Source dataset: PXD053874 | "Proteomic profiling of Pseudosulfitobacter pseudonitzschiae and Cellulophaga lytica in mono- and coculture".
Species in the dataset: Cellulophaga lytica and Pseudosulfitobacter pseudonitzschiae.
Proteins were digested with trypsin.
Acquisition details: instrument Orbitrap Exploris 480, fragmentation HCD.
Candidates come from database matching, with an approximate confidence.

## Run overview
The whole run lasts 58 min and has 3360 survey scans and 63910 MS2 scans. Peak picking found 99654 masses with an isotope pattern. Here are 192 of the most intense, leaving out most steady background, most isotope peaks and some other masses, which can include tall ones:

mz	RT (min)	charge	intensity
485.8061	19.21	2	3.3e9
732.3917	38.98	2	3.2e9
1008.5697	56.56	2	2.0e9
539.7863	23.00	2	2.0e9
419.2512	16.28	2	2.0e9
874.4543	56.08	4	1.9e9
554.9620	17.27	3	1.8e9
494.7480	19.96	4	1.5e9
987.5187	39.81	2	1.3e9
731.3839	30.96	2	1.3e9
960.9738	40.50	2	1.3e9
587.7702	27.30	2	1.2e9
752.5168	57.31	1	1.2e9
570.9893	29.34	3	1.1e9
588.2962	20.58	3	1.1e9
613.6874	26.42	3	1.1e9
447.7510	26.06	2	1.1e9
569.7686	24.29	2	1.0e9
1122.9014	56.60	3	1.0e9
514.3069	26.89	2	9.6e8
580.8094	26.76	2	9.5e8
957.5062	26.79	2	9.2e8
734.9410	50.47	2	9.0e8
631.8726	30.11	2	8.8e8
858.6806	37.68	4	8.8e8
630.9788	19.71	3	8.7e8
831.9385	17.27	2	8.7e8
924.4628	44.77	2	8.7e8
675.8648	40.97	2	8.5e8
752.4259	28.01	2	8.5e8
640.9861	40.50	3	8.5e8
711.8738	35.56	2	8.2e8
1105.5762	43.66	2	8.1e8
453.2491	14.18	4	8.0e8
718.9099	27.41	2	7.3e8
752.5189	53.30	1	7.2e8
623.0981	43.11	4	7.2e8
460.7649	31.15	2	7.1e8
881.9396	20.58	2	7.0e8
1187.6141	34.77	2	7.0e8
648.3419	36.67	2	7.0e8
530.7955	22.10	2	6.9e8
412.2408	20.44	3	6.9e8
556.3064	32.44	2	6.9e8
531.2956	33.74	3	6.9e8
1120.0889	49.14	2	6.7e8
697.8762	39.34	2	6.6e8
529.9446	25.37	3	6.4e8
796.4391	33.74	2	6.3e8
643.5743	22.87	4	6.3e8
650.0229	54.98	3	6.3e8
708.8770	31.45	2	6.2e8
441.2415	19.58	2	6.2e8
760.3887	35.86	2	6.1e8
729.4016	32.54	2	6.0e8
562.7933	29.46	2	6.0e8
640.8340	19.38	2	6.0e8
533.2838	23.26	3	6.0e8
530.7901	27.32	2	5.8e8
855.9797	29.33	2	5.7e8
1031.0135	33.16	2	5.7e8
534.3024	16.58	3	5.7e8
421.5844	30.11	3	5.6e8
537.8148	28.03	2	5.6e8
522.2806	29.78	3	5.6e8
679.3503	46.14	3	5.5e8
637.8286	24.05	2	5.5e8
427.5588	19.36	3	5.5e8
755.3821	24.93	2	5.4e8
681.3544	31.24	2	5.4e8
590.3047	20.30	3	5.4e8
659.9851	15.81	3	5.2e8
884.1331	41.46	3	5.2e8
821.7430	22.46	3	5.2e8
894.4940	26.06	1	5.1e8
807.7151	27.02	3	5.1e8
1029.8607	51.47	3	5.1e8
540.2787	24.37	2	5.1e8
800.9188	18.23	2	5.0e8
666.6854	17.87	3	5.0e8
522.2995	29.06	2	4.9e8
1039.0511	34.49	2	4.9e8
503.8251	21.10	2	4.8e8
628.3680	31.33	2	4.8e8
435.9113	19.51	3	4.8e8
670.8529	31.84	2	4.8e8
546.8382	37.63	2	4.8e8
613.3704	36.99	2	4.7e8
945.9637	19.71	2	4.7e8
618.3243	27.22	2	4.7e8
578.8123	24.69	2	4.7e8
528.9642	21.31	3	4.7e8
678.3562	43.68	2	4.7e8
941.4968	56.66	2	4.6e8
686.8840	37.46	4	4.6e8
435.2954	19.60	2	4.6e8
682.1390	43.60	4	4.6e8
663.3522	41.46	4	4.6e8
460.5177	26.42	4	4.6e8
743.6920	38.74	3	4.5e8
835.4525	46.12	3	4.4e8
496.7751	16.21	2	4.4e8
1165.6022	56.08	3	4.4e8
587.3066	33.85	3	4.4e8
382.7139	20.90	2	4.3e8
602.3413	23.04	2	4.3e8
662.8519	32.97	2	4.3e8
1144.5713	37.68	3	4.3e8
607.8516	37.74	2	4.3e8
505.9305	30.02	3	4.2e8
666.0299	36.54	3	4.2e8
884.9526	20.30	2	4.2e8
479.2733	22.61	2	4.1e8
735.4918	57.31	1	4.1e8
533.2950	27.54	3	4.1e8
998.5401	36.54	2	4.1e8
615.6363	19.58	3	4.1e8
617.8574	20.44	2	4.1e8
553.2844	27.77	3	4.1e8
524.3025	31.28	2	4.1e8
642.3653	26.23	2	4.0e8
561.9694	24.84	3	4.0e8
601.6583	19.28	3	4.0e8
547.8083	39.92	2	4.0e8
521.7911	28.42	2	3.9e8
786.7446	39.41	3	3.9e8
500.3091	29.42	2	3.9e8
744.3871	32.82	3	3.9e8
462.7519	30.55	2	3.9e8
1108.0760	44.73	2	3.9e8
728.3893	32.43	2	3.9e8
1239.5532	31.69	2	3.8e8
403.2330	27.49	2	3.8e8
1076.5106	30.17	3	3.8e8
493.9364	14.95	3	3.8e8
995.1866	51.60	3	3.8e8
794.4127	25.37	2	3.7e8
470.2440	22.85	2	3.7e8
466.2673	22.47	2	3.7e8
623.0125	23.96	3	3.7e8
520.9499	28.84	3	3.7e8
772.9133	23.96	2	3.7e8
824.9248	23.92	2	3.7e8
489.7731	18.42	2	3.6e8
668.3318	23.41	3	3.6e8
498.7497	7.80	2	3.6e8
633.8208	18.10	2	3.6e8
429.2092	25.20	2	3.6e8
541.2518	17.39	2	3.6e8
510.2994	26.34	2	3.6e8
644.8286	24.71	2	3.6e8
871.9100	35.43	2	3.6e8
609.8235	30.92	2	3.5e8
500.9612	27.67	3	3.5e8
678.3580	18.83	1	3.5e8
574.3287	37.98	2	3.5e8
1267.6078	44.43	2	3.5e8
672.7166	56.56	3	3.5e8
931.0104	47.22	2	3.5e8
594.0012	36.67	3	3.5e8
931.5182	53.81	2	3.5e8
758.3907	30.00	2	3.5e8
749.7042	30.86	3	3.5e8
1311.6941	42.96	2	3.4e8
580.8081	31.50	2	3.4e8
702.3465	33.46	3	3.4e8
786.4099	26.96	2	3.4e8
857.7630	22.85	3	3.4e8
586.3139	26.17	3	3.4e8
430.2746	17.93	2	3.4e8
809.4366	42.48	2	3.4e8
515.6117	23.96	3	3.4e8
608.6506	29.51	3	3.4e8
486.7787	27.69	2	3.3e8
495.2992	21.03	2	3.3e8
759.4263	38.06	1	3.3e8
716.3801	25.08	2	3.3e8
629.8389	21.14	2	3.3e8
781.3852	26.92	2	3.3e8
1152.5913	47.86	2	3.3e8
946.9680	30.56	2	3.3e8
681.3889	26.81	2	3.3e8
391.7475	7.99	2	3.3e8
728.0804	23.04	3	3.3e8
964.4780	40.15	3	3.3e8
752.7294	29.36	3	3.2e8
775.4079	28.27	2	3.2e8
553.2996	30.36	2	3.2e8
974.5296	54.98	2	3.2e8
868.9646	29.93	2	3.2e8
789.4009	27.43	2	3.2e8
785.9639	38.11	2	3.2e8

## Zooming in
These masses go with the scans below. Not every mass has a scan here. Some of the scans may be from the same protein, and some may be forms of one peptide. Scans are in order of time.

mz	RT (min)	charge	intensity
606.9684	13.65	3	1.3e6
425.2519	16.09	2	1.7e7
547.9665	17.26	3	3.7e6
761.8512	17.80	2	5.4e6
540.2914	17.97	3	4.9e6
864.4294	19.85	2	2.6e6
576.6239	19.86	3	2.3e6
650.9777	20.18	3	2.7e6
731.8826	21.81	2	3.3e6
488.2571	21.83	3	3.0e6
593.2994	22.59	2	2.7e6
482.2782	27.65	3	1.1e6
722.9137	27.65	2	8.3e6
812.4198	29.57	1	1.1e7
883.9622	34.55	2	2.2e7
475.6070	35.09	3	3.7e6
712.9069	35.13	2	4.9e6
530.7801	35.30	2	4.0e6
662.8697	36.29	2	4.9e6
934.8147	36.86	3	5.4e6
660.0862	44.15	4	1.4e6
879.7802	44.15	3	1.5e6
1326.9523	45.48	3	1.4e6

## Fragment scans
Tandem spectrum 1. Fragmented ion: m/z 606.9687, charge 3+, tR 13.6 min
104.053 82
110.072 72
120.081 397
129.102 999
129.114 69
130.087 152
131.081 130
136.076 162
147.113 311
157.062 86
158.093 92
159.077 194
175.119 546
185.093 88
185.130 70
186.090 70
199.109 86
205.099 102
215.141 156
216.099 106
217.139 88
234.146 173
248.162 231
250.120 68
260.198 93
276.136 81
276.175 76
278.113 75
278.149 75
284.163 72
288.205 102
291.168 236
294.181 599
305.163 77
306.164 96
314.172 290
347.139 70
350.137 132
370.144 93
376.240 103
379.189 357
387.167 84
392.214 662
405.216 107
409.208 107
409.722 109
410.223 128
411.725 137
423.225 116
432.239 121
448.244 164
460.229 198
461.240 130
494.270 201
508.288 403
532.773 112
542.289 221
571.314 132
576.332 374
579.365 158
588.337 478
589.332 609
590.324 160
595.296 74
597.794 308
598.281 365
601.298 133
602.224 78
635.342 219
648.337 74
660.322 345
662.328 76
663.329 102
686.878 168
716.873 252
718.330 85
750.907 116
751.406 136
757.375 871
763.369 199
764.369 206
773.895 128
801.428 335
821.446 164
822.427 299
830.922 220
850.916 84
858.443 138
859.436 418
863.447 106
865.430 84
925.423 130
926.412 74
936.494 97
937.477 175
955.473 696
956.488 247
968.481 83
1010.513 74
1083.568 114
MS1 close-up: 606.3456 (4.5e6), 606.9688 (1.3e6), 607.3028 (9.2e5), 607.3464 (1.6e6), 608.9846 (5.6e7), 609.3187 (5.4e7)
Suggested sequence: TGNNYSVKPTPPDAETK (confidence 99%)
Protein: Sortilin N-terminal domain-containing protein (Celly_2529, F0RIK2)
Fragment ions: 147.11 -> y1+ +K | 248.16 -> y2+ +T | 448.24 -> y4+ +AE | 660.32 -> y6+ +PD | 757.38 -> y7+ +P | 379.19 -> y7++ | 955.47 -> y9+ +PT | 1083.57 -> y10+ +K | 542.29 -> y10++ | 635.34 -> y12++ +SV | 716.87 -> y13++ +Y | 773.90 -> y14++ +N | 830.92 -> y15++ +N | 859.44 -> y16++ +G | 159.08 -> b2+ +TG | 387.17 -> b4+ +NN | 129.10 -> y1-H2O+ | 130.09 -> y1-NH3+ | 937.48 -> y9-H2O+ | 850.92 -> y16-NH3++ | 131.08 -> a2+ | 601.30 -> precursor-NH3+++ | 136.08 -> Y immonium

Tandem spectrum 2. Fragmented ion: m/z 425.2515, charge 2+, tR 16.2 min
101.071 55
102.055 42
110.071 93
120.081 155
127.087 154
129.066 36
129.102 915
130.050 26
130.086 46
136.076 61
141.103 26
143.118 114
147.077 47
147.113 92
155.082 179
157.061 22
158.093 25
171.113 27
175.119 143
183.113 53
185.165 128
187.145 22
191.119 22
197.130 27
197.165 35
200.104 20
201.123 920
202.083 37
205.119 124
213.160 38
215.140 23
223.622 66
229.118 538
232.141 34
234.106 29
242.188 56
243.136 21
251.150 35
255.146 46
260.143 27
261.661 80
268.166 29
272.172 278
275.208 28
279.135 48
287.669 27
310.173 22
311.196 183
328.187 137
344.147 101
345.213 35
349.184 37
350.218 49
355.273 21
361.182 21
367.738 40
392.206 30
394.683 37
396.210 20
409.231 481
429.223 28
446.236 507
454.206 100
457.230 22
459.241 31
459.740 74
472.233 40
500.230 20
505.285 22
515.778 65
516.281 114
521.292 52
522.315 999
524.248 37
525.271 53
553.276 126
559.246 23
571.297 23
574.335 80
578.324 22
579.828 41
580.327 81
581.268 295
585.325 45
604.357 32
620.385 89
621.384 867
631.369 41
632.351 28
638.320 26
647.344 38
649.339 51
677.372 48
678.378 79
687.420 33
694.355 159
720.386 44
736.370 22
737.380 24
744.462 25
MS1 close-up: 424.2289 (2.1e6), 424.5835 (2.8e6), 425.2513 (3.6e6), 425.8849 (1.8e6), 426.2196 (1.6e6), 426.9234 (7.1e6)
Suggested sequence: DLVIHPR (confidence 99%)
Protein: Sortilin N-terminal domain-containing protein (Celly_2529, F0RIK2)
Fragment ions: 175.12 -> y1+ +R | 272.17 -> y2+ +P | 409.23 -> y3+ +H | 522.32 -> y4+ +I | 261.66 -> y4++ | 621.38 -> y5+ +V | 311.20 -> y5++ | 367.74 -> y6++ +L | 229.12 -> b2+ +DL | 328.19 -> b3+ +V | 578.32 -> b5+ +IH | 158.09 -> y1-NH3+ | 255.15 -> y2-NH3+ | 392.21 -> y3-NH3+ | 505.29 -> y4-NH3+ | 604.36 -> y5-NH3+ | 310.17 -> b3-H2O+ | 201.12 -> a2+ | 185.17 -> int. LV-CO | 213.16 -> int. LV | 251.15 -> int. IH | 350.22 -> int. VIH | 110.07 -> H immonium
Likely co-fragmented peptide: LKIDDIKPSSR, charge 3, m/z 424.58; its peaks: 242.19 -> b2+ | 349.18 -> y3+ | 355.27 -> b3+ | 446.24 -> y4+ | 574.34 -> y5+ | 585.33 -> b5+ | 687.42 -> y6+

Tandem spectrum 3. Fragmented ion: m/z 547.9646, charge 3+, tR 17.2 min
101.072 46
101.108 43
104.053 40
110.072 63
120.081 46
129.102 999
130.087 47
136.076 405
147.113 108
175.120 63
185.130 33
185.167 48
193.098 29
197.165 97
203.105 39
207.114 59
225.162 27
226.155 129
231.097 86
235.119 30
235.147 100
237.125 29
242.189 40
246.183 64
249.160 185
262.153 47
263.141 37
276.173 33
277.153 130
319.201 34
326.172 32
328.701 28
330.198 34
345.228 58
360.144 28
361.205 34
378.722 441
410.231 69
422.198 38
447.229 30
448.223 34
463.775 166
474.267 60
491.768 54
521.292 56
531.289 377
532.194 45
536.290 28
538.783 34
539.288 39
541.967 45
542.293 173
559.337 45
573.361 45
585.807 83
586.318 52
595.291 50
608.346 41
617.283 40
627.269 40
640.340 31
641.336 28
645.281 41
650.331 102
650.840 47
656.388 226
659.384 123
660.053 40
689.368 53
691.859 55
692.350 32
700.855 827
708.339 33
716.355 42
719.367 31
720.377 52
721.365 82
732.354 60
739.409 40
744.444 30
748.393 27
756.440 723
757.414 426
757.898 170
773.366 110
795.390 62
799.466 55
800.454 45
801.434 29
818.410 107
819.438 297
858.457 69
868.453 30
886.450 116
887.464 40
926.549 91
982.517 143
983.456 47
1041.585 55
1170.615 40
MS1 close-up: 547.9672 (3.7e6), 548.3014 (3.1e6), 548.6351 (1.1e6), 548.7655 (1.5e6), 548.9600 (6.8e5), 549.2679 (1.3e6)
Suggested sequence: KITEEDGLPKGELGR (confidence 99%)
Protein: Sortilin N-terminal domain-containing protein (Celly_2529, F0RIK2)
Fragment ions: 175.12 -> y1+ +R | 345.23 -> y3+ +LG | 474.27 -> y4+ +E | 531.29 -> y5+ +G | 659.38 -> y6+ +K | 330.20 -> y6++ | 756.44 -> y7+ +P | 378.72 -> y7++ | 926.55 -> y9+ +GL | 463.78 -> y9++ | 1041.59 -> y10+ +D | 521.29 -> y10++ | 1170.62 -> y11+ +E | 585.81 -> y11++ | 650.33 -> y12++ +E | 700.86 -> y13++ +T | 242.19 -> b2+ +KI | 716.36 -> b6+ | 773.37 -> b7+ +G | 886.45 -> b8+ +L | 739.41 -> y7-NH3+ | 641.34 -> y12-H2O++ | 691.86 -> y13-H2O++ | 692.35 -> y13-NH3++ | 748.39 -> y14-H2O++ | 225.16 -> b2-NH3+ | 868.45 -> b8-H2O+ | 640.34 -> b12-H2O++ | 101.11 -> a1+ | 858.46 -> a8+ | 541.97 -> precursor-H2O+++ | 542.29 -> precursor-NH3+++ | 203.11 -> int. TE-CO | 226.16 -> int. PK | 231.10 -> int. TE | 360.14 -> int. TEE

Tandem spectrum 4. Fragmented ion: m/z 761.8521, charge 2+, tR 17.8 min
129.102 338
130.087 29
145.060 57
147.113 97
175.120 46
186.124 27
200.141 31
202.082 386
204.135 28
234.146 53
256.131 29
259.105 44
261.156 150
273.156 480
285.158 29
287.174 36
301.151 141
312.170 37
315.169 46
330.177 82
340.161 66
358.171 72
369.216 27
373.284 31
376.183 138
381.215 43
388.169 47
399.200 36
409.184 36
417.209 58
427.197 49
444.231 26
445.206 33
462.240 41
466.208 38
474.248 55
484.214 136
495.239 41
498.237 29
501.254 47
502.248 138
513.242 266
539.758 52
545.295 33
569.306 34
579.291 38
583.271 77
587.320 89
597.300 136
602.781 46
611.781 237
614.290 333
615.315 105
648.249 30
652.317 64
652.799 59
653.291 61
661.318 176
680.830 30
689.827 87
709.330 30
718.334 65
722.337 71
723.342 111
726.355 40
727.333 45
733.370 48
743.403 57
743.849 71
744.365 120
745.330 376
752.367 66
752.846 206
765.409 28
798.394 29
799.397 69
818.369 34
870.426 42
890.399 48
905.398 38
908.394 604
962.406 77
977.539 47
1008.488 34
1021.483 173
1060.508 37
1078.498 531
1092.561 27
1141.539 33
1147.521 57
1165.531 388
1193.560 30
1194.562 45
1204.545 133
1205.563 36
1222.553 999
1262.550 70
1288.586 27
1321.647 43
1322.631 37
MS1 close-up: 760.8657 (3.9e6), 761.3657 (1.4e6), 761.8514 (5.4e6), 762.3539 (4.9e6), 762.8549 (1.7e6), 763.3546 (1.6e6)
Suggested sequence: SGGVGSGLYMTHDGGK (confidence 99%)
Protein: Sortilin N-terminal domain-containing protein (Celly_2529, F0RIK2)
Fragment ions: 147.11 -> y1+ +K | 204.14 -> y2+ +G | 261.16 -> y3+ +G | 376.18 -> y4+ +D | 513.24 -> y5+ +H | 614.29 -> y6+ +T | 745.33 -> y7+ +M | 908.39 -> y8+ +Y | 1021.48 -> y9+ +L | 1078.50 -> y10+ +G | 539.76 -> y10++ | 1165.53 -> y11+ +S | 583.27 -> y11++ | 1222.55 -> y12+ +G | 611.78 -> y12++ | 661.32 -> y13++ +V | 689.83 -> y14++ +G | 718.33 -> y15++ +G | 145.06 -> b2+ +SG | 202.08 -> b3+ +G | 301.15 -> b4+ +V | 358.17 -> b5+ +G | 445.21 -> b6+ +S | 615.32 -> b8+ +GL | 1147.52 -> b12+ | 1262.55 -> b13+ +D | 129.10 -> y1-H2O+ | 130.09 -> y1-NH3+ | 186.12 -> y2-H2O+ | 1204.55 -> y12-H2O+ | 602.78 -> y12-H2O++ | 652.80 -> y13-NH3++ | 709.33 -> y15-H2O++ | 340.16 -> b5-H2O+ | 427.20 -> b6-H2O+ | 484.21 -> b7-H2O+ | 597.30 -> b8-H2O+ | 273.16 -> a4+ | 330.18 -> a5+ | 417.21 -> a6+ | 587.32 -> a8+ | 752.85 -> precursor-H2O++ | 315.17 -> int. GSGL

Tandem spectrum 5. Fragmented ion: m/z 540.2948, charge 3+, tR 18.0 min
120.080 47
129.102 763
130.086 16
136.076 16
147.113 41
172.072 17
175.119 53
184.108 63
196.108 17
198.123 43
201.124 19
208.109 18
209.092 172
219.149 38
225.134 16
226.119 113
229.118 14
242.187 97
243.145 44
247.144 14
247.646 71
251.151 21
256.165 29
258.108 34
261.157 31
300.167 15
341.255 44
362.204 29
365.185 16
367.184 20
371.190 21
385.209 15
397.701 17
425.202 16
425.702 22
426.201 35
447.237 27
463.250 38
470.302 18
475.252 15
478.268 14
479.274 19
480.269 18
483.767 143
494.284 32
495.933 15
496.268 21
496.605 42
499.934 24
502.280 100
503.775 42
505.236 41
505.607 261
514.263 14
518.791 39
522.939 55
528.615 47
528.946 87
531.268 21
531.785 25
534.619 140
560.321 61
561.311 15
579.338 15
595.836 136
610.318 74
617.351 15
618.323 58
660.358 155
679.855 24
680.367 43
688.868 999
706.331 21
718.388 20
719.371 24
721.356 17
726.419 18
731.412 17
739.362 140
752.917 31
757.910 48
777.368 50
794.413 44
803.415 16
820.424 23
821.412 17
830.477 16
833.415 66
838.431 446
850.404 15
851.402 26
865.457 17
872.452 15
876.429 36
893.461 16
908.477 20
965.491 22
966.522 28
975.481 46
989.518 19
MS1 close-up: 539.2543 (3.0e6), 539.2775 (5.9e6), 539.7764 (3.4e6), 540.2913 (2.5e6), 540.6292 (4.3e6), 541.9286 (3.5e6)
Suggested sequence: NKGEALLVANDYRR (confidence 99%)
Protein: Sortilin N-terminal domain-containing protein (Celly_2529, F0RIK2)
Fragment ions: 175.12 -> y1+ +R | 494.28 -> y3+ +YR | 247.65 -> y3++ | 397.70 -> y6++ +AND | 893.46 -> y7+ +V | 447.24 -> y7++ | 503.78 -> y8++ +L | 560.32 -> y9++ +L | 595.84 -> y10++ +A | 660.36 -> y11++ +E | 688.87 -> y12++ +G | 752.92 -> y13++ +K | 502.28 -> y13+++ | 243.15 -> b2+ +NK | 300.17 -> b3+ +G | 726.42 -> b7+ | 706.33 -> y5-NH3+ | 777.37 -> y6-NH3+ | 876.43 -> y7-NH3+ | 989.52 -> y8-NH3+ | 225.13 -> b2-H2O+ | 226.12 -> b2-NH3+ | 534.62 -> precursor-NH3+++ | 258.11 -> int. GEA | 371.19 -> int. GEAL | 136.08 -> Y immonium
Likely co-fragmented peptide: LKVEFTTNK, charge 2, m/z 540.31; its peaks: 147.11 -> y1+ | 242.19 -> b2+ | 261.16 -> y2+ | 341.26 -> b3+ | 362.20 -> y3+ | 463.25 -> y4+ | 610.32 -> y5+ | 739.36 -> y6+ | 838.43 -> y7+ | 966.52 -> y8+

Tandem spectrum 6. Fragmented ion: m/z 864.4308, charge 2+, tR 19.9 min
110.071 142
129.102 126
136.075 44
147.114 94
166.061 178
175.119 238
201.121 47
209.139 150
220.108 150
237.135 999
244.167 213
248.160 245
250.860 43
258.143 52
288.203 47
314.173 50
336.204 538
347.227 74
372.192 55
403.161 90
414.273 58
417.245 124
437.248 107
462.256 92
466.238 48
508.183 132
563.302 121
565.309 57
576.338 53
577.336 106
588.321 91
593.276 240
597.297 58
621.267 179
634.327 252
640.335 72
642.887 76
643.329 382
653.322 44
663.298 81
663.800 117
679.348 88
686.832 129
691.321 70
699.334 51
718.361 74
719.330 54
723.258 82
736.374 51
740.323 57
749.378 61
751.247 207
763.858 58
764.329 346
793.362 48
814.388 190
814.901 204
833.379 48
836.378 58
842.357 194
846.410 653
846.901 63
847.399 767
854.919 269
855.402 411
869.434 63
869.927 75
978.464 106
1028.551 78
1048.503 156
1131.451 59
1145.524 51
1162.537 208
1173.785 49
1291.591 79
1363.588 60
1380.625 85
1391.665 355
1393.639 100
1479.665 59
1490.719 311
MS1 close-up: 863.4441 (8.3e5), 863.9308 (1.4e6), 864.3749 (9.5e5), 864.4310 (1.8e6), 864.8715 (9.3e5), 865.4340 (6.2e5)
Suggested sequence: VHVTQNGGANWTDVTK selected as M+1 (confidence 99%)
Protein: Sortilin N-terminal domain-containing protein (Celly_2529, F0RIK2)
Fragment ions: 147.11 -> y1+ +K | 248.16 -> y2+ +T | 347.23 -> y3+ +V | 462.26 -> y4+ +D | 563.30 -> y5+ +T | 749.38 -> y6+ +W | 1048.50 -> y10+ | 1162.54 -> y11+ +N | 1391.67 -> y13+ +TQ | 1490.72 -> y14+ +V | 814.39 -> y15++ +H | 237.14 -> b2+ +VH | 336.20 -> b3+ +V | 437.25 -> b4+ +T | 565.31 -> b5+ +Q | 679.35 -> b6+ +N | 736.37 -> b7+ +G | 978.46 -> b10+ +GAN | 1380.63 -> b13+ +WTD | 129.10 -> y1-H2O+ | 1145.52 -> y11-NH3+ | 718.36 -> b7-H2O+ | 846.41 -> b9-H2O+ | 847.40 -> b9-NH3+ | 1363.59 -> b13-NH3+ | 209.14 -> a2+ | 854.92 -> precursor-H2O++ | 855.40 -> precursor-NH3++ | 201.12 -> int. VT | 403.16 -> int. WTD | 466.24 -> int. HVTQ | 110.07 -> H immonium

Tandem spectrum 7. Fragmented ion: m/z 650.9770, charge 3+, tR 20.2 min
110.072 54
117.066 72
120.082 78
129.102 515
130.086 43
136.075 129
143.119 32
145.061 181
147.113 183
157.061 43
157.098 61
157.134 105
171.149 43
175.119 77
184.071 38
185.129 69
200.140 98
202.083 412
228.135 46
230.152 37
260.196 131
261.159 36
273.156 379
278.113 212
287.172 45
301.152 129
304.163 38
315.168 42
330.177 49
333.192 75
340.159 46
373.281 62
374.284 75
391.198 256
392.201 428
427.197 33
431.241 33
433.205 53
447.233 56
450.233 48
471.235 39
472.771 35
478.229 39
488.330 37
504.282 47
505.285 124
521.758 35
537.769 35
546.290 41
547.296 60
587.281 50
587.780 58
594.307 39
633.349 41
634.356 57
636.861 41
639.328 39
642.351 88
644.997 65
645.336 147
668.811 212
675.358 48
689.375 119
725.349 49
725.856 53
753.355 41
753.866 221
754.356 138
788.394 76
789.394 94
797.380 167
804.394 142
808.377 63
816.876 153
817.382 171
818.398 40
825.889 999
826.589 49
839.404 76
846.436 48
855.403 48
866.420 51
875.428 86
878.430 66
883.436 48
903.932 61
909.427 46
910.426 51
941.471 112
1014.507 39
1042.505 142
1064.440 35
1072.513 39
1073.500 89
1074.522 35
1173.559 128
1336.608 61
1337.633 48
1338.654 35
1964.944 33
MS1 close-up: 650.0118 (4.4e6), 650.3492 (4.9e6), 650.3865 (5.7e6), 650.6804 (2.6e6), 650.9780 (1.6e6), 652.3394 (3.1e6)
Compared with scan 4, this peptide measures about 428.22 Da heavier. The peaks in common include that scan's b2+, b3+, b4+ and y1+. Shifted by that mass: that scan's y3+ to 689.38 (y6+ here), y4+ to 804.39 (y7+ here), y5+ to 941.47 (y8+ here), y6+ to 1042.51 (y9+ here), y7+ to 1173.56 (y10+ here).
Suggested sequence: SGGVGSGLYMTHDGGKNWK (confidence 99%)
Protein: Sortilin N-terminal domain-containing protein (Celly_2529, F0RIK2)
Fragment ions: 147.11 -> y1+ +K | 333.19 -> y2+ +W | 447.23 -> y3+ +N | 689.38 -> y6+ +GGK | 804.39 -> y7+ +D | 941.47 -> y8+ +H | 471.24 -> y8++ | 1042.51 -> y9+ +T | 521.76 -> y9++ | 1173.56 -> y10+ +M | 587.28 -> y10++ | 1336.61 -> y11+ +Y | 668.81 -> y11++ | 725.35 -> y12++ +L | 753.87 -> y13++ +G | 797.38 -> y14++ +S | 825.89 -> y15++ +G | 875.43 -> y16++ +V | 903.93 -> y17++ +G | 145.06 -> b2+ +SG | 202.08 -> b3+ +G | 301.15 -> b4+ +V | 909.43 -> b10+ | 129.10 -> y1-H2O+ | 130.09 -> y1-NH3+ | 816.88 -> y15-H2O++ | 817.38 -> y15-NH3++ | 866.42 -> y16-H2O++ | 184.07 -> b3-H2O+ | 340.16 -> b5-H2O+ | 427.20 -> b6-H2O+ | 117.07 -> a2+ | 273.16 -> a4+ | 157.10 -> int. GV | 315.17 -> int. GSGL | 110.07 -> H immonium | 136.08 -> Y immonium | 587.78 -> y10++ iso1 | 725.86 -> y12++ iso1 | 910.43 -> b10+ iso1

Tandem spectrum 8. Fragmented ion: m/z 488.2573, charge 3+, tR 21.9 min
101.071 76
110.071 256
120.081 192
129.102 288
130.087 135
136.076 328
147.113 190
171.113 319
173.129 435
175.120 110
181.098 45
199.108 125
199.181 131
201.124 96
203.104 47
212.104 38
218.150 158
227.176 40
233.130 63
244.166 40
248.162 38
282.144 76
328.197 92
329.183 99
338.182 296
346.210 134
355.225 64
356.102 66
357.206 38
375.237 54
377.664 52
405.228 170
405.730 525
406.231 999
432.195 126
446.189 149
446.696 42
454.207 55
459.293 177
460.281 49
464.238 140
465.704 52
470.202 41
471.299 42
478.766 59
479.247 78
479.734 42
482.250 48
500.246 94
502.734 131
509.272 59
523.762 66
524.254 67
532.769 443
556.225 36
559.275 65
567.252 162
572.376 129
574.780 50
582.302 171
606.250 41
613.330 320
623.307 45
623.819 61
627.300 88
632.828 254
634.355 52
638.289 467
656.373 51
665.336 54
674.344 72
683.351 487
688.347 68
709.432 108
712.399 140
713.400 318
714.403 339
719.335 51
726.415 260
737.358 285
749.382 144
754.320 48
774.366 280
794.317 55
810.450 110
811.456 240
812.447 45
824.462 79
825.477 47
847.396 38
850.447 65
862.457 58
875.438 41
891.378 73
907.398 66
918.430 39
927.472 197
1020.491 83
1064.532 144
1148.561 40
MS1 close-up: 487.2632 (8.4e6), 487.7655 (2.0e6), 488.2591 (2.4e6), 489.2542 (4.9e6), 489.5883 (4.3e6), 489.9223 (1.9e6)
Against scan 5, the neutral mass is about 156.11 Da lighter. Shared peaks include scan 5's b7+ and y1+. Moved by the same mass, divided by the ion's charge: scan 5's y7+ to 737.36 (y6+ here), y11++ to 582.30 (y10++ here).
Suggested sequence: NKGEALLVANDYR (confidence 85%)
Protein: Sortilin N-terminal domain-containing protein (Celly_2529, F0RIK2)
Fragment ions: 175.12 -> y1+ +R | 338.18 -> y2+ +Y | 567.25 -> y4+ +ND | 638.29 -> y5+ +A | 737.36 -> y6+ +V | 850.45 -> y7+ +L | 582.30 -> y10++ +EAL | 500.25 -> b5+ | 613.33 -> b6+ +L | 726.42 -> b7+ +L | 825.48 -> b8+ +V | 509.27 -> y9-NH3++ | 136.08 -> Y immonium

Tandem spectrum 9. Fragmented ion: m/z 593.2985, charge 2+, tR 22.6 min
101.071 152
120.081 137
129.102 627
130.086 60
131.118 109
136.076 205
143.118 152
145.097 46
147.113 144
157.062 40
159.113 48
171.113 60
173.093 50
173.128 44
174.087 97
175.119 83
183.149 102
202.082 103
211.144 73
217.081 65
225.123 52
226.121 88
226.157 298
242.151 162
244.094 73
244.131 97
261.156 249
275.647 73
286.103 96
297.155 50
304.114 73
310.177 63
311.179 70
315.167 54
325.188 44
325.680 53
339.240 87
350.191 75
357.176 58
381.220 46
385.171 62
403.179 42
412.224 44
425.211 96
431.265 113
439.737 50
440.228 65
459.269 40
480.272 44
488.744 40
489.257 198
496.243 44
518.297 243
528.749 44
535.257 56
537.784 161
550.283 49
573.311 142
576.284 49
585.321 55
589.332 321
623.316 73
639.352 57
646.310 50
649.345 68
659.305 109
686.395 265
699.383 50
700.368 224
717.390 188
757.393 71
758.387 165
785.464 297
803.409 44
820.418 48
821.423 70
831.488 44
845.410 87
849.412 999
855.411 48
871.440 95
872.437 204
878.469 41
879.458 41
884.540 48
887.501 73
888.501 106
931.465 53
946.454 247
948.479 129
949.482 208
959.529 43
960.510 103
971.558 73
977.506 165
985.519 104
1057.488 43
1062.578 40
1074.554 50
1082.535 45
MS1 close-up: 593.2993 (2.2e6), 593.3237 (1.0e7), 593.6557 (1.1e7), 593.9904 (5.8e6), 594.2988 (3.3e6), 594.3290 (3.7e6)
Suggested sequence: NSLNGGYGIYK (confidence 90%)
Protein: Sortilin N-terminal domain-containing protein (Celly_2529, F0RIK2)
Fragment ions: 147.11 -> y1+ +K | 310.18 -> y2+ +Y | 700.37 -> y6+ | 757.39 -> y7+ +G | 871.44 -> y8+ +N | 202.08 -> b2+ +NS | 315.17 -> b3+ +L | 129.10 -> y1-H2O+ | 130.09 -> y1-NH3+ | 297.16 -> b3-H2O+ | 174.09 -> a2+ | 136.08 -> Y immonium
Likely co-fragmented peptide: YKDQITAAGLQASGINK, charge 3, m/z 593.32; its peaks: 261.16 -> y2+ | 431.27 -> y4+ | 518.30 -> y5+ | 589.33 -> y6+ | 717.39 -> y7+ | 820.42 -> b7+ | 887.50 -> y9+ | 948.48 -> b9+

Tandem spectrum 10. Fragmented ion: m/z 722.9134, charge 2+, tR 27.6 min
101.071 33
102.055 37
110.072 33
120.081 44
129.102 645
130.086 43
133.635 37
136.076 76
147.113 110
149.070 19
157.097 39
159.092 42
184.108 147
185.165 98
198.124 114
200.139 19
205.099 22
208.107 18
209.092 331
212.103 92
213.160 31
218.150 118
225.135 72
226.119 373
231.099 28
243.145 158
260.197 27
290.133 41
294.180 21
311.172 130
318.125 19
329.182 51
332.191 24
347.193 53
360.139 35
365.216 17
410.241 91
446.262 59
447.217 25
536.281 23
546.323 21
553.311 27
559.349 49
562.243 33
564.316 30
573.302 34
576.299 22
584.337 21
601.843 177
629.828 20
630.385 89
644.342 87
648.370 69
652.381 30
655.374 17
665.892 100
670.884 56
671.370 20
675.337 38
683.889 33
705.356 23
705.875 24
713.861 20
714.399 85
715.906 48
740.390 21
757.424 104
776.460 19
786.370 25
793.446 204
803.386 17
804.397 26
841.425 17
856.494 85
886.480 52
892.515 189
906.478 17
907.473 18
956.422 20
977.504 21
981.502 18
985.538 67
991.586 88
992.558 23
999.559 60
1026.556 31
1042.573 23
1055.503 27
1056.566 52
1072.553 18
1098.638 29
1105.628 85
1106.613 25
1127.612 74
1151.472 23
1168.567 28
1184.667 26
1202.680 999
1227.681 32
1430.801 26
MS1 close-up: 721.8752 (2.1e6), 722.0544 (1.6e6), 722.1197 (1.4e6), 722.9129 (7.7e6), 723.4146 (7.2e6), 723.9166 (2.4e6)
Suggested sequence: NKPNVVYALVEAK (confidence 99%)
Protein: Sortilin N-terminal domain-containing protein (Celly_2529, F0RIK2)
Fragment ions: 147.11 -> y1+ +K | 218.15 -> y2+ +A | 347.19 -> y3+ +E | 446.26 -> y4+ +V | 559.35 -> y5+ +L | 630.39 -> y6+ +A | 793.45 -> y7+ +Y | 892.52 -> y8+ +V | 991.59 -> y9+ +V | 1105.63 -> y10+ +N | 1202.68 -> y11+ +P | 601.84 -> y11++ | 665.89 -> y12++ +K | 243.15 -> b2+ +NK | 553.31 -> b5+ +PNV | 652.38 -> b6+ +V | 886.48 -> b8+ +YA | 999.56 -> b9+ +L | 1098.64 -> b10+ +V | 1227.68 -> b11+ +E | 129.10 -> y1-H2O+ | 130.09 -> y1-NH3+ | 200.14 -> y2-H2O+ | 329.18 -> y3-H2O+ | 1184.67 -> y11-H2O+ | 225.14 -> b2-H2O+ | 226.12 -> b2-NH3+ | 536.28 -> b5-NH3+ | 714.40 -> precursor-NH3++ | 184.11 -> int. PN-CO | 185.17 -> int. LV-CO | 212.10 -> int. PN | 213.16 -> int. LV | 311.17 -> int. PNV | 410.24 -> int. PNVV | 573.30 -> int. PNVVY | 644.34 -> int. PNVVYA | 102.06 -> E immonium | 136.08 -> Y immonium

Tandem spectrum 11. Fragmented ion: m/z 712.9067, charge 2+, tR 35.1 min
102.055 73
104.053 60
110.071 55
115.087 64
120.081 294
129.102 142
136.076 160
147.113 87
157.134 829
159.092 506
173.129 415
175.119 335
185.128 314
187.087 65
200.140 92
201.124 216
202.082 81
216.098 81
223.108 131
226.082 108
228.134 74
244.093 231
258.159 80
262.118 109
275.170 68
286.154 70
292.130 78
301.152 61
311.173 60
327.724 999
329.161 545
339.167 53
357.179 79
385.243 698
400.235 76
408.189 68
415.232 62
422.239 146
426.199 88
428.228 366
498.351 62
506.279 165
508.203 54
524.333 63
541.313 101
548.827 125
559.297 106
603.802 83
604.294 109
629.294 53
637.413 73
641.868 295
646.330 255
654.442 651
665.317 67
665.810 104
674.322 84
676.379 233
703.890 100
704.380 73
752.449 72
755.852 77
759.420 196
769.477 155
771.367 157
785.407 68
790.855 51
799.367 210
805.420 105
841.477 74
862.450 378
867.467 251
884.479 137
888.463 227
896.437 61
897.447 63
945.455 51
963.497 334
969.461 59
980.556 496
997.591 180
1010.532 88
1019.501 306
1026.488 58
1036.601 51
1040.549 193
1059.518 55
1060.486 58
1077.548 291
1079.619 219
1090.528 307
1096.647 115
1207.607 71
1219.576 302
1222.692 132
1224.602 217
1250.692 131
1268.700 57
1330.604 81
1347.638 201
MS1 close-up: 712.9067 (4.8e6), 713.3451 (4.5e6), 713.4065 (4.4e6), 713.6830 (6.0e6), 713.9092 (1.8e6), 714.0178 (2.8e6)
Suggested sequence: AAWVLDDIRPLR (confidence 99%)
Protein: Sortilin N-terminal domain-containing protein (Celly_2529, F0RIK2)
Fragment ions: 175.12 -> y1+ +R | 654.44 -> y5+ | 769.48 -> y6+ +D | 1096.65 -> y9+ +VLD | 548.83 -> y9++ | 641.87 -> y10++ +W | 329.16 -> b3+ +AAW | 428.23 -> b4+ +V | 541.31 -> b5+ +L | 771.37 -> b7+ +DD | 1040.55 -> b9+ +IR | 1250.69 -> b11+ +PL | 524.33 -> y4-NH3+ | 637.41 -> y5-NH3+ | 752.45 -> y6-NH3+ | 867.47 -> y7-NH3+ | 980.56 -> y8-NH3+ | 1079.62 -> y9-NH3+ | 115.09 -> a2+ | 400.24 -> a4+ | 1222.69 -> a11+ | 159.09 -> W immonium
Likely co-fragmented peptide: AIENISYQEAMELSHFGAK, charge 3, m/z 713.35; its peaks: 147.11 -> y1+ | 185.13 -> b2+ | 275.17 -> y3+ | 422.24 -> y4+ | 559.30 -> y5+ | 646.33 -> y6+ | 759.42 -> y7+ | 888.46 -> y8+ | 1019.50 -> y9+ | 1090.53 -> y10+ | 1219.58 -> y11+ | 1347.64 -> y12+

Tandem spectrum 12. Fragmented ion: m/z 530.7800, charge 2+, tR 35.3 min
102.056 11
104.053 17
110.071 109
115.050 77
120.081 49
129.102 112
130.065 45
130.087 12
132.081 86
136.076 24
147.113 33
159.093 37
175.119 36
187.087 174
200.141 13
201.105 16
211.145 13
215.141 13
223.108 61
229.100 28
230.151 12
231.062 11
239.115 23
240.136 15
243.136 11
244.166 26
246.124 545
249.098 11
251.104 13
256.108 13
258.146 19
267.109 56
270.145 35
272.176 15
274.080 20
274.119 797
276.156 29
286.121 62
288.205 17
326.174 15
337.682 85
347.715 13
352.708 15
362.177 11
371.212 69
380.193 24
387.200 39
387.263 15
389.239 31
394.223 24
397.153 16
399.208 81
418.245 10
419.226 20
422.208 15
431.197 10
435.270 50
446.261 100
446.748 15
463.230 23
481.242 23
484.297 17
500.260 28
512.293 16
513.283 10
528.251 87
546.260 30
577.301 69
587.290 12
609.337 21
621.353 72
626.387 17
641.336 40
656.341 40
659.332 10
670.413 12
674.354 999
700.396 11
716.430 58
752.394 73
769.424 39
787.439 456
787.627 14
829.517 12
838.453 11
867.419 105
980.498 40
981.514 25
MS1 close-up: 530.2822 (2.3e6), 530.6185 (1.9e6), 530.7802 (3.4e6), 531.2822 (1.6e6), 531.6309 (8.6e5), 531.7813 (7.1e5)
Suggested sequence: SWLPMGLEK (confidence 99%)
Protein: Sortilin N-terminal domain-containing protein (Celly_2529, F0RIK2)
Fragment ions: 147.11 -> y1+ +K | 276.16 -> y2+ +E | 389.24 -> y3+ +L | 446.26 -> y4+ +G | 577.30 -> y5+ +M | 674.35 -> y6+ +P | 337.68 -> y6++ | 787.44 -> y7+ +L | 394.22 -> y7++ | 274.12 -> b2+ +SW | 387.20 -> b3+ +L | 129.10 -> y1-H2O+ | 130.09 -> y1-NH3+ | 258.15 -> y2-H2O+ | 656.34 -> y6-H2O+ | 769.42 -> y7-H2O+ | 256.11 -> b2-H2O+ | 246.12 -> a2+ | 201.11 -> int. PM-CO | 211.15 -> int. LP | 229.10 -> int. PM | 243.14 -> int. LE | 286.12 -> int. PMG | 399.21 -> int. LPMG | 431.20 -> int. MGLE | 528.25 -> int. PMGLE | 102.06 -> E immonium | 104.05 -> M immonium | 159.09 -> W immonium

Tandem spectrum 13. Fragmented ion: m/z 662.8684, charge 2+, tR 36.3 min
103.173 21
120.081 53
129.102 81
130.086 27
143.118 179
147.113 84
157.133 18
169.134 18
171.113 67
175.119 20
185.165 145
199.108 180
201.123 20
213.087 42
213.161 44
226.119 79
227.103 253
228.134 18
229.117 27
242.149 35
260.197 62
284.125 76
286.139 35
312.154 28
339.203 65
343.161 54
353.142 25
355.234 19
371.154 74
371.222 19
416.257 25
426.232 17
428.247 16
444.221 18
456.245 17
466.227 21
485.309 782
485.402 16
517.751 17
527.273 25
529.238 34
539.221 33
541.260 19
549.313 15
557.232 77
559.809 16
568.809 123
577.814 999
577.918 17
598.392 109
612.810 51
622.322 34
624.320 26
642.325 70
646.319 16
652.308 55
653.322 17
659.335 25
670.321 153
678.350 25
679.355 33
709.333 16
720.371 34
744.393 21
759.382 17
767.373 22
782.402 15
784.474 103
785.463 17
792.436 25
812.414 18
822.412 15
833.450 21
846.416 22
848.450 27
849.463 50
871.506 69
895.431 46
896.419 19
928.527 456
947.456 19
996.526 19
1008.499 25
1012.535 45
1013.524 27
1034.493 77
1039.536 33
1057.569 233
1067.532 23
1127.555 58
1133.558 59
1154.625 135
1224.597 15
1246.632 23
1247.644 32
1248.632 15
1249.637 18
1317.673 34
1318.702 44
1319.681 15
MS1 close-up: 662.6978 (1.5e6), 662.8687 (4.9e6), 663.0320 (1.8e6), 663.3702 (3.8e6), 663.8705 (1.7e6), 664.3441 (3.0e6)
Suggested sequence: GLPEGSWIPQIK (confidence 99%)
Protein: Sortilin N-terminal domain-containing protein (Celly_2529, F0RIK2)
Fragment ions: 147.11 -> y1+ +K | 260.20 -> y2+ +I | 485.31 -> y4+ +PQ | 598.39 -> y5+ +I | 784.47 -> y6+ +W | 871.51 -> y7+ +S | 928.53 -> y8+ +G | 1057.57 -> y9+ +E | 1154.63 -> y10+ +P | 577.81 -> y10++ | 171.11 -> b2+ +GL | 541.26 -> b6+ | 129.10 -> y1-H2O+ | 130.09 -> y1-NH3+ | 568.81 -> y10-H2O++ | 709.33 -> b7-H2O+ | 822.41 -> b8-H2O+ | 143.12 -> a2+ | 199.11 -> int. PE-CO | 226.12 -> int. PQ | 227.10 -> int. PE | 242.15 -> int. QI | 284.13 -> int. PEG | 339.20 -> int. IPQ | 371.15 -> int. PEGS | 557.23 -> int. PEGSW | 670.32 -> int. PEGSWI

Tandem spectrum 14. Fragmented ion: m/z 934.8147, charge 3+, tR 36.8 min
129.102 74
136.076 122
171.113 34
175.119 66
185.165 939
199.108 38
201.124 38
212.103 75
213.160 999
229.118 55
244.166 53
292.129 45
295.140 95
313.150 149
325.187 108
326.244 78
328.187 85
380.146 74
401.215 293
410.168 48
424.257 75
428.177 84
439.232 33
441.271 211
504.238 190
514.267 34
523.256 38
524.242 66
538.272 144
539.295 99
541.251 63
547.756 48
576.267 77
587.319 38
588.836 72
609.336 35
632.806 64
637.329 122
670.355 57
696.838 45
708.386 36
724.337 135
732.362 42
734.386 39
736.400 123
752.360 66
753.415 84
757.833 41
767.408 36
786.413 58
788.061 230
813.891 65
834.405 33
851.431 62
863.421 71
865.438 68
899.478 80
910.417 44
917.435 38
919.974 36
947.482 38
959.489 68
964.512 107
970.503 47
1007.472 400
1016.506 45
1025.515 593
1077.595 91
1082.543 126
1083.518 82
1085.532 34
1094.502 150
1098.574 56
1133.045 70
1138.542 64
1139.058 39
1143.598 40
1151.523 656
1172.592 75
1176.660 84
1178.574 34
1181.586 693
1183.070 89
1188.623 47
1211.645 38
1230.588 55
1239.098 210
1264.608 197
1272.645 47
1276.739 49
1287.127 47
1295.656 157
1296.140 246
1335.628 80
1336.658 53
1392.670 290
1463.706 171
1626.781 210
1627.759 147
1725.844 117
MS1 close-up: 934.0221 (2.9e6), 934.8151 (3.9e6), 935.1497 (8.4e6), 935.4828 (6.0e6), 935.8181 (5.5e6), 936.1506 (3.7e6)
Suggested sequence: IVIDPTNPNIVYAGAIGSPWGEHPER (confidence 99%)
Protein: Sortilin N-terminal domain-containing protein (Celly_2529, F0RIK2)
Fragment ions: 175.12 -> y1+ +R | 401.22 -> y3+ +PE | 538.27 -> y4+ +H | 724.34 -> y6+ +GE | 910.42 -> y7+ +W | 1007.47 -> y8+ +P | 504.24 -> y8++ | 1094.50 -> y9+ +S | 547.76 -> y9++ | 1151.52 -> y10+ +G | 576.27 -> y10++ | 1264.61 -> y11+ +I | 632.81 -> y11++ | 1392.67 -> y13+ +GA | 696.84 -> y13++ | 1463.71 -> y14+ +A | 732.36 -> y14++ | 1626.78 -> y15+ +Y | 813.89 -> y15++ | 1725.84 -> y16+ +V | 863.42 -> y16++ | 919.97 -> y17++ +I | 1025.52 -> y19++ +PN | 1082.54 -> y20++ +N | 1133.05 -> y21++ +T | 1181.59 -> y22++ +P | 1239.10 -> y23++ +D | 213.16 -> b2+ +IV | 326.24 -> b3+ +I | 441.27 -> b4+ +D | 753.42 -> b7+ +PTN | 964.51 -> b9+ +PN | 1077.60 -> b10+ +I | 1176.66 -> b11+ +V | 1016.51 -> y19-H2O++ | 1230.59 -> y23-NH3++ | 1287.13 -> y24-NH3++ | 1336.66 -> y25-NH3++ | 947.48 -> b9-NH3+ | 185.17 -> a2+ | 171.11 -> int. IG | 199.11 -> int. PT | 201.12 -> int. ID-CO | 212.10 -> int. NP | 229.12 -> int. ID | 292.13 -> int. YAG | 295.14 -> int. PTN-H2O | 313.15 -> int. PTN | 325.19 -> int. PNI | 328.19 -> int. VID | 424.26 -> int. PNIV | 428.18 -> int. DPTN | 439.23 -> int. NPNI | 587.32 -> int. PNIVY | 637.33 -> int. PTNPNI | 136.08 -> Y immonium

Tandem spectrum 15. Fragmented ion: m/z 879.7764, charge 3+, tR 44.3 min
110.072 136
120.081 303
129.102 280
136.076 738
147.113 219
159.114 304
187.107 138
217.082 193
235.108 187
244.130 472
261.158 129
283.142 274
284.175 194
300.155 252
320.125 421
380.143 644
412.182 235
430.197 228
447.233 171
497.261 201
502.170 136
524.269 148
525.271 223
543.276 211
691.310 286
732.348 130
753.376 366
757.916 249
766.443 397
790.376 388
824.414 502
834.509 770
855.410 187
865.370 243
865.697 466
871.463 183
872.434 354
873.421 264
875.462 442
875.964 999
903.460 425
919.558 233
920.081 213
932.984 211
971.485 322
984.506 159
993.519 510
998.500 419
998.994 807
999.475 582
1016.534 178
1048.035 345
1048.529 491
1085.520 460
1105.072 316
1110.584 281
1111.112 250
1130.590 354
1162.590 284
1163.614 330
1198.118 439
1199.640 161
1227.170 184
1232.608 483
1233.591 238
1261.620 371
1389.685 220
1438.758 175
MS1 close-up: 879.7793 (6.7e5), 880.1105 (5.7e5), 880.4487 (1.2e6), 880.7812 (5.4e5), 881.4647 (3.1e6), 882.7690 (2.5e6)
Suggested sequence: SGVADLVMDPTNPNKLIAAMWEHK (confidence 90%)
Protein: Sortilin N-terminal domain-containing protein (Celly_2529, F0RIK2)
Fragment ions: 147.11 -> y1+ +K | 284.18 -> y2+ +H | 300.16 -> y4++ +WE | 875.46 -> y15++ | 932.98 -> y16++ +D | 998.50 -> y17++ +M | 1048.04 -> y18++ +V | 244.13 -> b3+ +SGV | 430.20 -> b5+ +AD | 543.28 -> b6+ +L | 129.10 -> y1-H2O+ | 412.18 -> b5-H2O+ | 525.27 -> b6-H2O+ | 110.07 -> H immonium | 998.99 -> y17++ iso1 | 1048.53 -> y18++ iso1
Likely co-fragmented peptide: EGLAQMNLLVEDWGGK, charge 2, m/z 880.44; its peaks: 261.16 -> y3+ | 691.31 -> y6+ | 790.38 -> y7+ | 903.46 -> y8+ | 1130.59 -> y10+ | 1389.69 -> y12+

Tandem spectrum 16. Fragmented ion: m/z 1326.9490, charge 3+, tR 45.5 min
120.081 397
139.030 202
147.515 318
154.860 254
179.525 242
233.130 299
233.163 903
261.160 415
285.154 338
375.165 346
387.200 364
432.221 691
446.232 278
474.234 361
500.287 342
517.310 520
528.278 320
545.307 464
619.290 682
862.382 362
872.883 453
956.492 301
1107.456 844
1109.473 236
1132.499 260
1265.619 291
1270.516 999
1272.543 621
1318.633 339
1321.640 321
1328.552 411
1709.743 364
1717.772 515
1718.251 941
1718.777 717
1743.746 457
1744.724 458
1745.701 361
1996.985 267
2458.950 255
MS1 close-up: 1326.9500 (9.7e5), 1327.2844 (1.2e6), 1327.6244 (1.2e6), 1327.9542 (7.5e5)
Suggested sequence: FIGNLPVAQFYHINVDNEYPYN(deam)VYGGMQDNGSWR (confidence 30%) or FIGNLPVAQFYHIN(deam)VDNEYPYNVYGGMQDNGSWR (confidence 10%) or FIGNLPVAQFYHINVDN(deam)EYPYNVYGGMQDNGSWR (confidence 10%)
Protein: Sortilin N-terminal domain-containing protein (Celly_2529, F0RIK2), if the peptide is right
Fragment ions for the first candidate: 619.29 -> y5+ | 862.38 -> y7+ +QD | 1107.46 -> y10+ +GGM | 1270.52 -> y11+ +Y | 1744.72 -> y15+ | 872.88 -> y15++ | 1717.77 -> y29++ | 261.16 -> b2+ +FI | 432.22 -> b4+ +GN | 545.31 -> b5+ +L | 528.28 -> b5-NH3+ | 233.16 -> a2+ | 517.31 -> a5+ | 285.15 -> int. IGN | 120.08 -> F immonium

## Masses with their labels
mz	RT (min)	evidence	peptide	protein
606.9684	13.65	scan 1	TGNNYSVKPTPPDAETK	Sortilin N-terminal domain-containing protein (F0RIK2)
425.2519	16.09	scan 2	DLVIHPR	Sortilin N-terminal domain-containing protein (F0RIK2)
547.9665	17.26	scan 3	KITEEDGLPKGELGR	Sortilin N-terminal domain-containing protein (F0RIK2)
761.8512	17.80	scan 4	SGGVGSGLYMTHDGGK	Sortilin N-terminal domain-containing protein (F0RIK2)
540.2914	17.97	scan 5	NKGEALLVANDYRR	Sortilin N-terminal domain-containing protein (F0RIK2)
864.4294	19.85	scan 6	VHVTQNGGANWTDVTK selected as M+1	Sortilin N-terminal domain-containing protein (F0RIK2)
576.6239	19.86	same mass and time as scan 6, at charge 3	VHVTQNGGANWTDVTK selected as M+1	Sortilin N-terminal domain-containing protein (F0RIK2)
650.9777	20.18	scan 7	SGGVGSGLYMTHDGGKNWK	Sortilin N-terminal domain-containing protein (F0RIK2)
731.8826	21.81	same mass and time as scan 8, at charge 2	NKGEALLVANDYR	Sortilin N-terminal domain-containing protein (F0RIK2)
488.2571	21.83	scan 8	NKGEALLVANDYR	Sortilin N-terminal domain-containing protein (F0RIK2)
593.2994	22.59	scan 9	NSLNGGYGIYK	Sortilin N-terminal domain-containing protein (F0RIK2)
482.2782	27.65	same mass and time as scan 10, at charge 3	NKPNVVYALVEAK	Sortilin N-terminal domain-containing protein (F0RIK2)
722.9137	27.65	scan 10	NKPNVVYALVEAK	Sortilin N-terminal domain-containing protein (F0RIK2)
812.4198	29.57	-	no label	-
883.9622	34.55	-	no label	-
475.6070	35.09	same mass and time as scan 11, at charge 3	AAWVLDDIRPLR	Sortilin N-terminal domain-containing protein (F0RIK2)
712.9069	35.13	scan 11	AAWVLDDIRPLR	Sortilin N-terminal domain-containing protein (F0RIK2)
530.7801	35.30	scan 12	SWLPMGLEK	Sortilin N-terminal domain-containing protein (F0RIK2)
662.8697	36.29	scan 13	GLPEGSWIPQIK	Sortilin N-terminal domain-containing protein (F0RIK2)
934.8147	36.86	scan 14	IVIDPTNPNIVYAGAIGSPWGEHPER	Sortilin N-terminal domain-containing protein (F0RIK2)
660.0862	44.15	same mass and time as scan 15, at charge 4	SGVADLVMDPTNPNKLIAAMWEHK	Sortilin N-terminal domain-containing protein (F0RIK2)
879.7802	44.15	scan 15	SGVADLVMDPTNPNKLIAAMWEHK	Sortilin N-terminal domain-containing protein (F0RIK2)
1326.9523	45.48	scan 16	FIGNLPVAQFYHINVDNEYPYN(deam)VYGGMQDNGSWR (only a guess)	Sortilin N-terminal domain-containing protein (F0RIK2), if the peptide is right

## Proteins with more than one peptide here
- Scans 1, 2, 3, 4, 5, 6, 7, 8, 9, 10, 11, 12, 13, 14 and 15: 15 peptides of Sortilin N-terminal domain-containing protein (Celly_2529, F0RIK2). These scans cover residues 111-121, 128-136, 143-168, 190-213, 221-254, 262-274, 470-486, 580-595, 599-610, 615-628, 703-709 and 721-732 of its 1068 residues. Scan 16 may belong here too.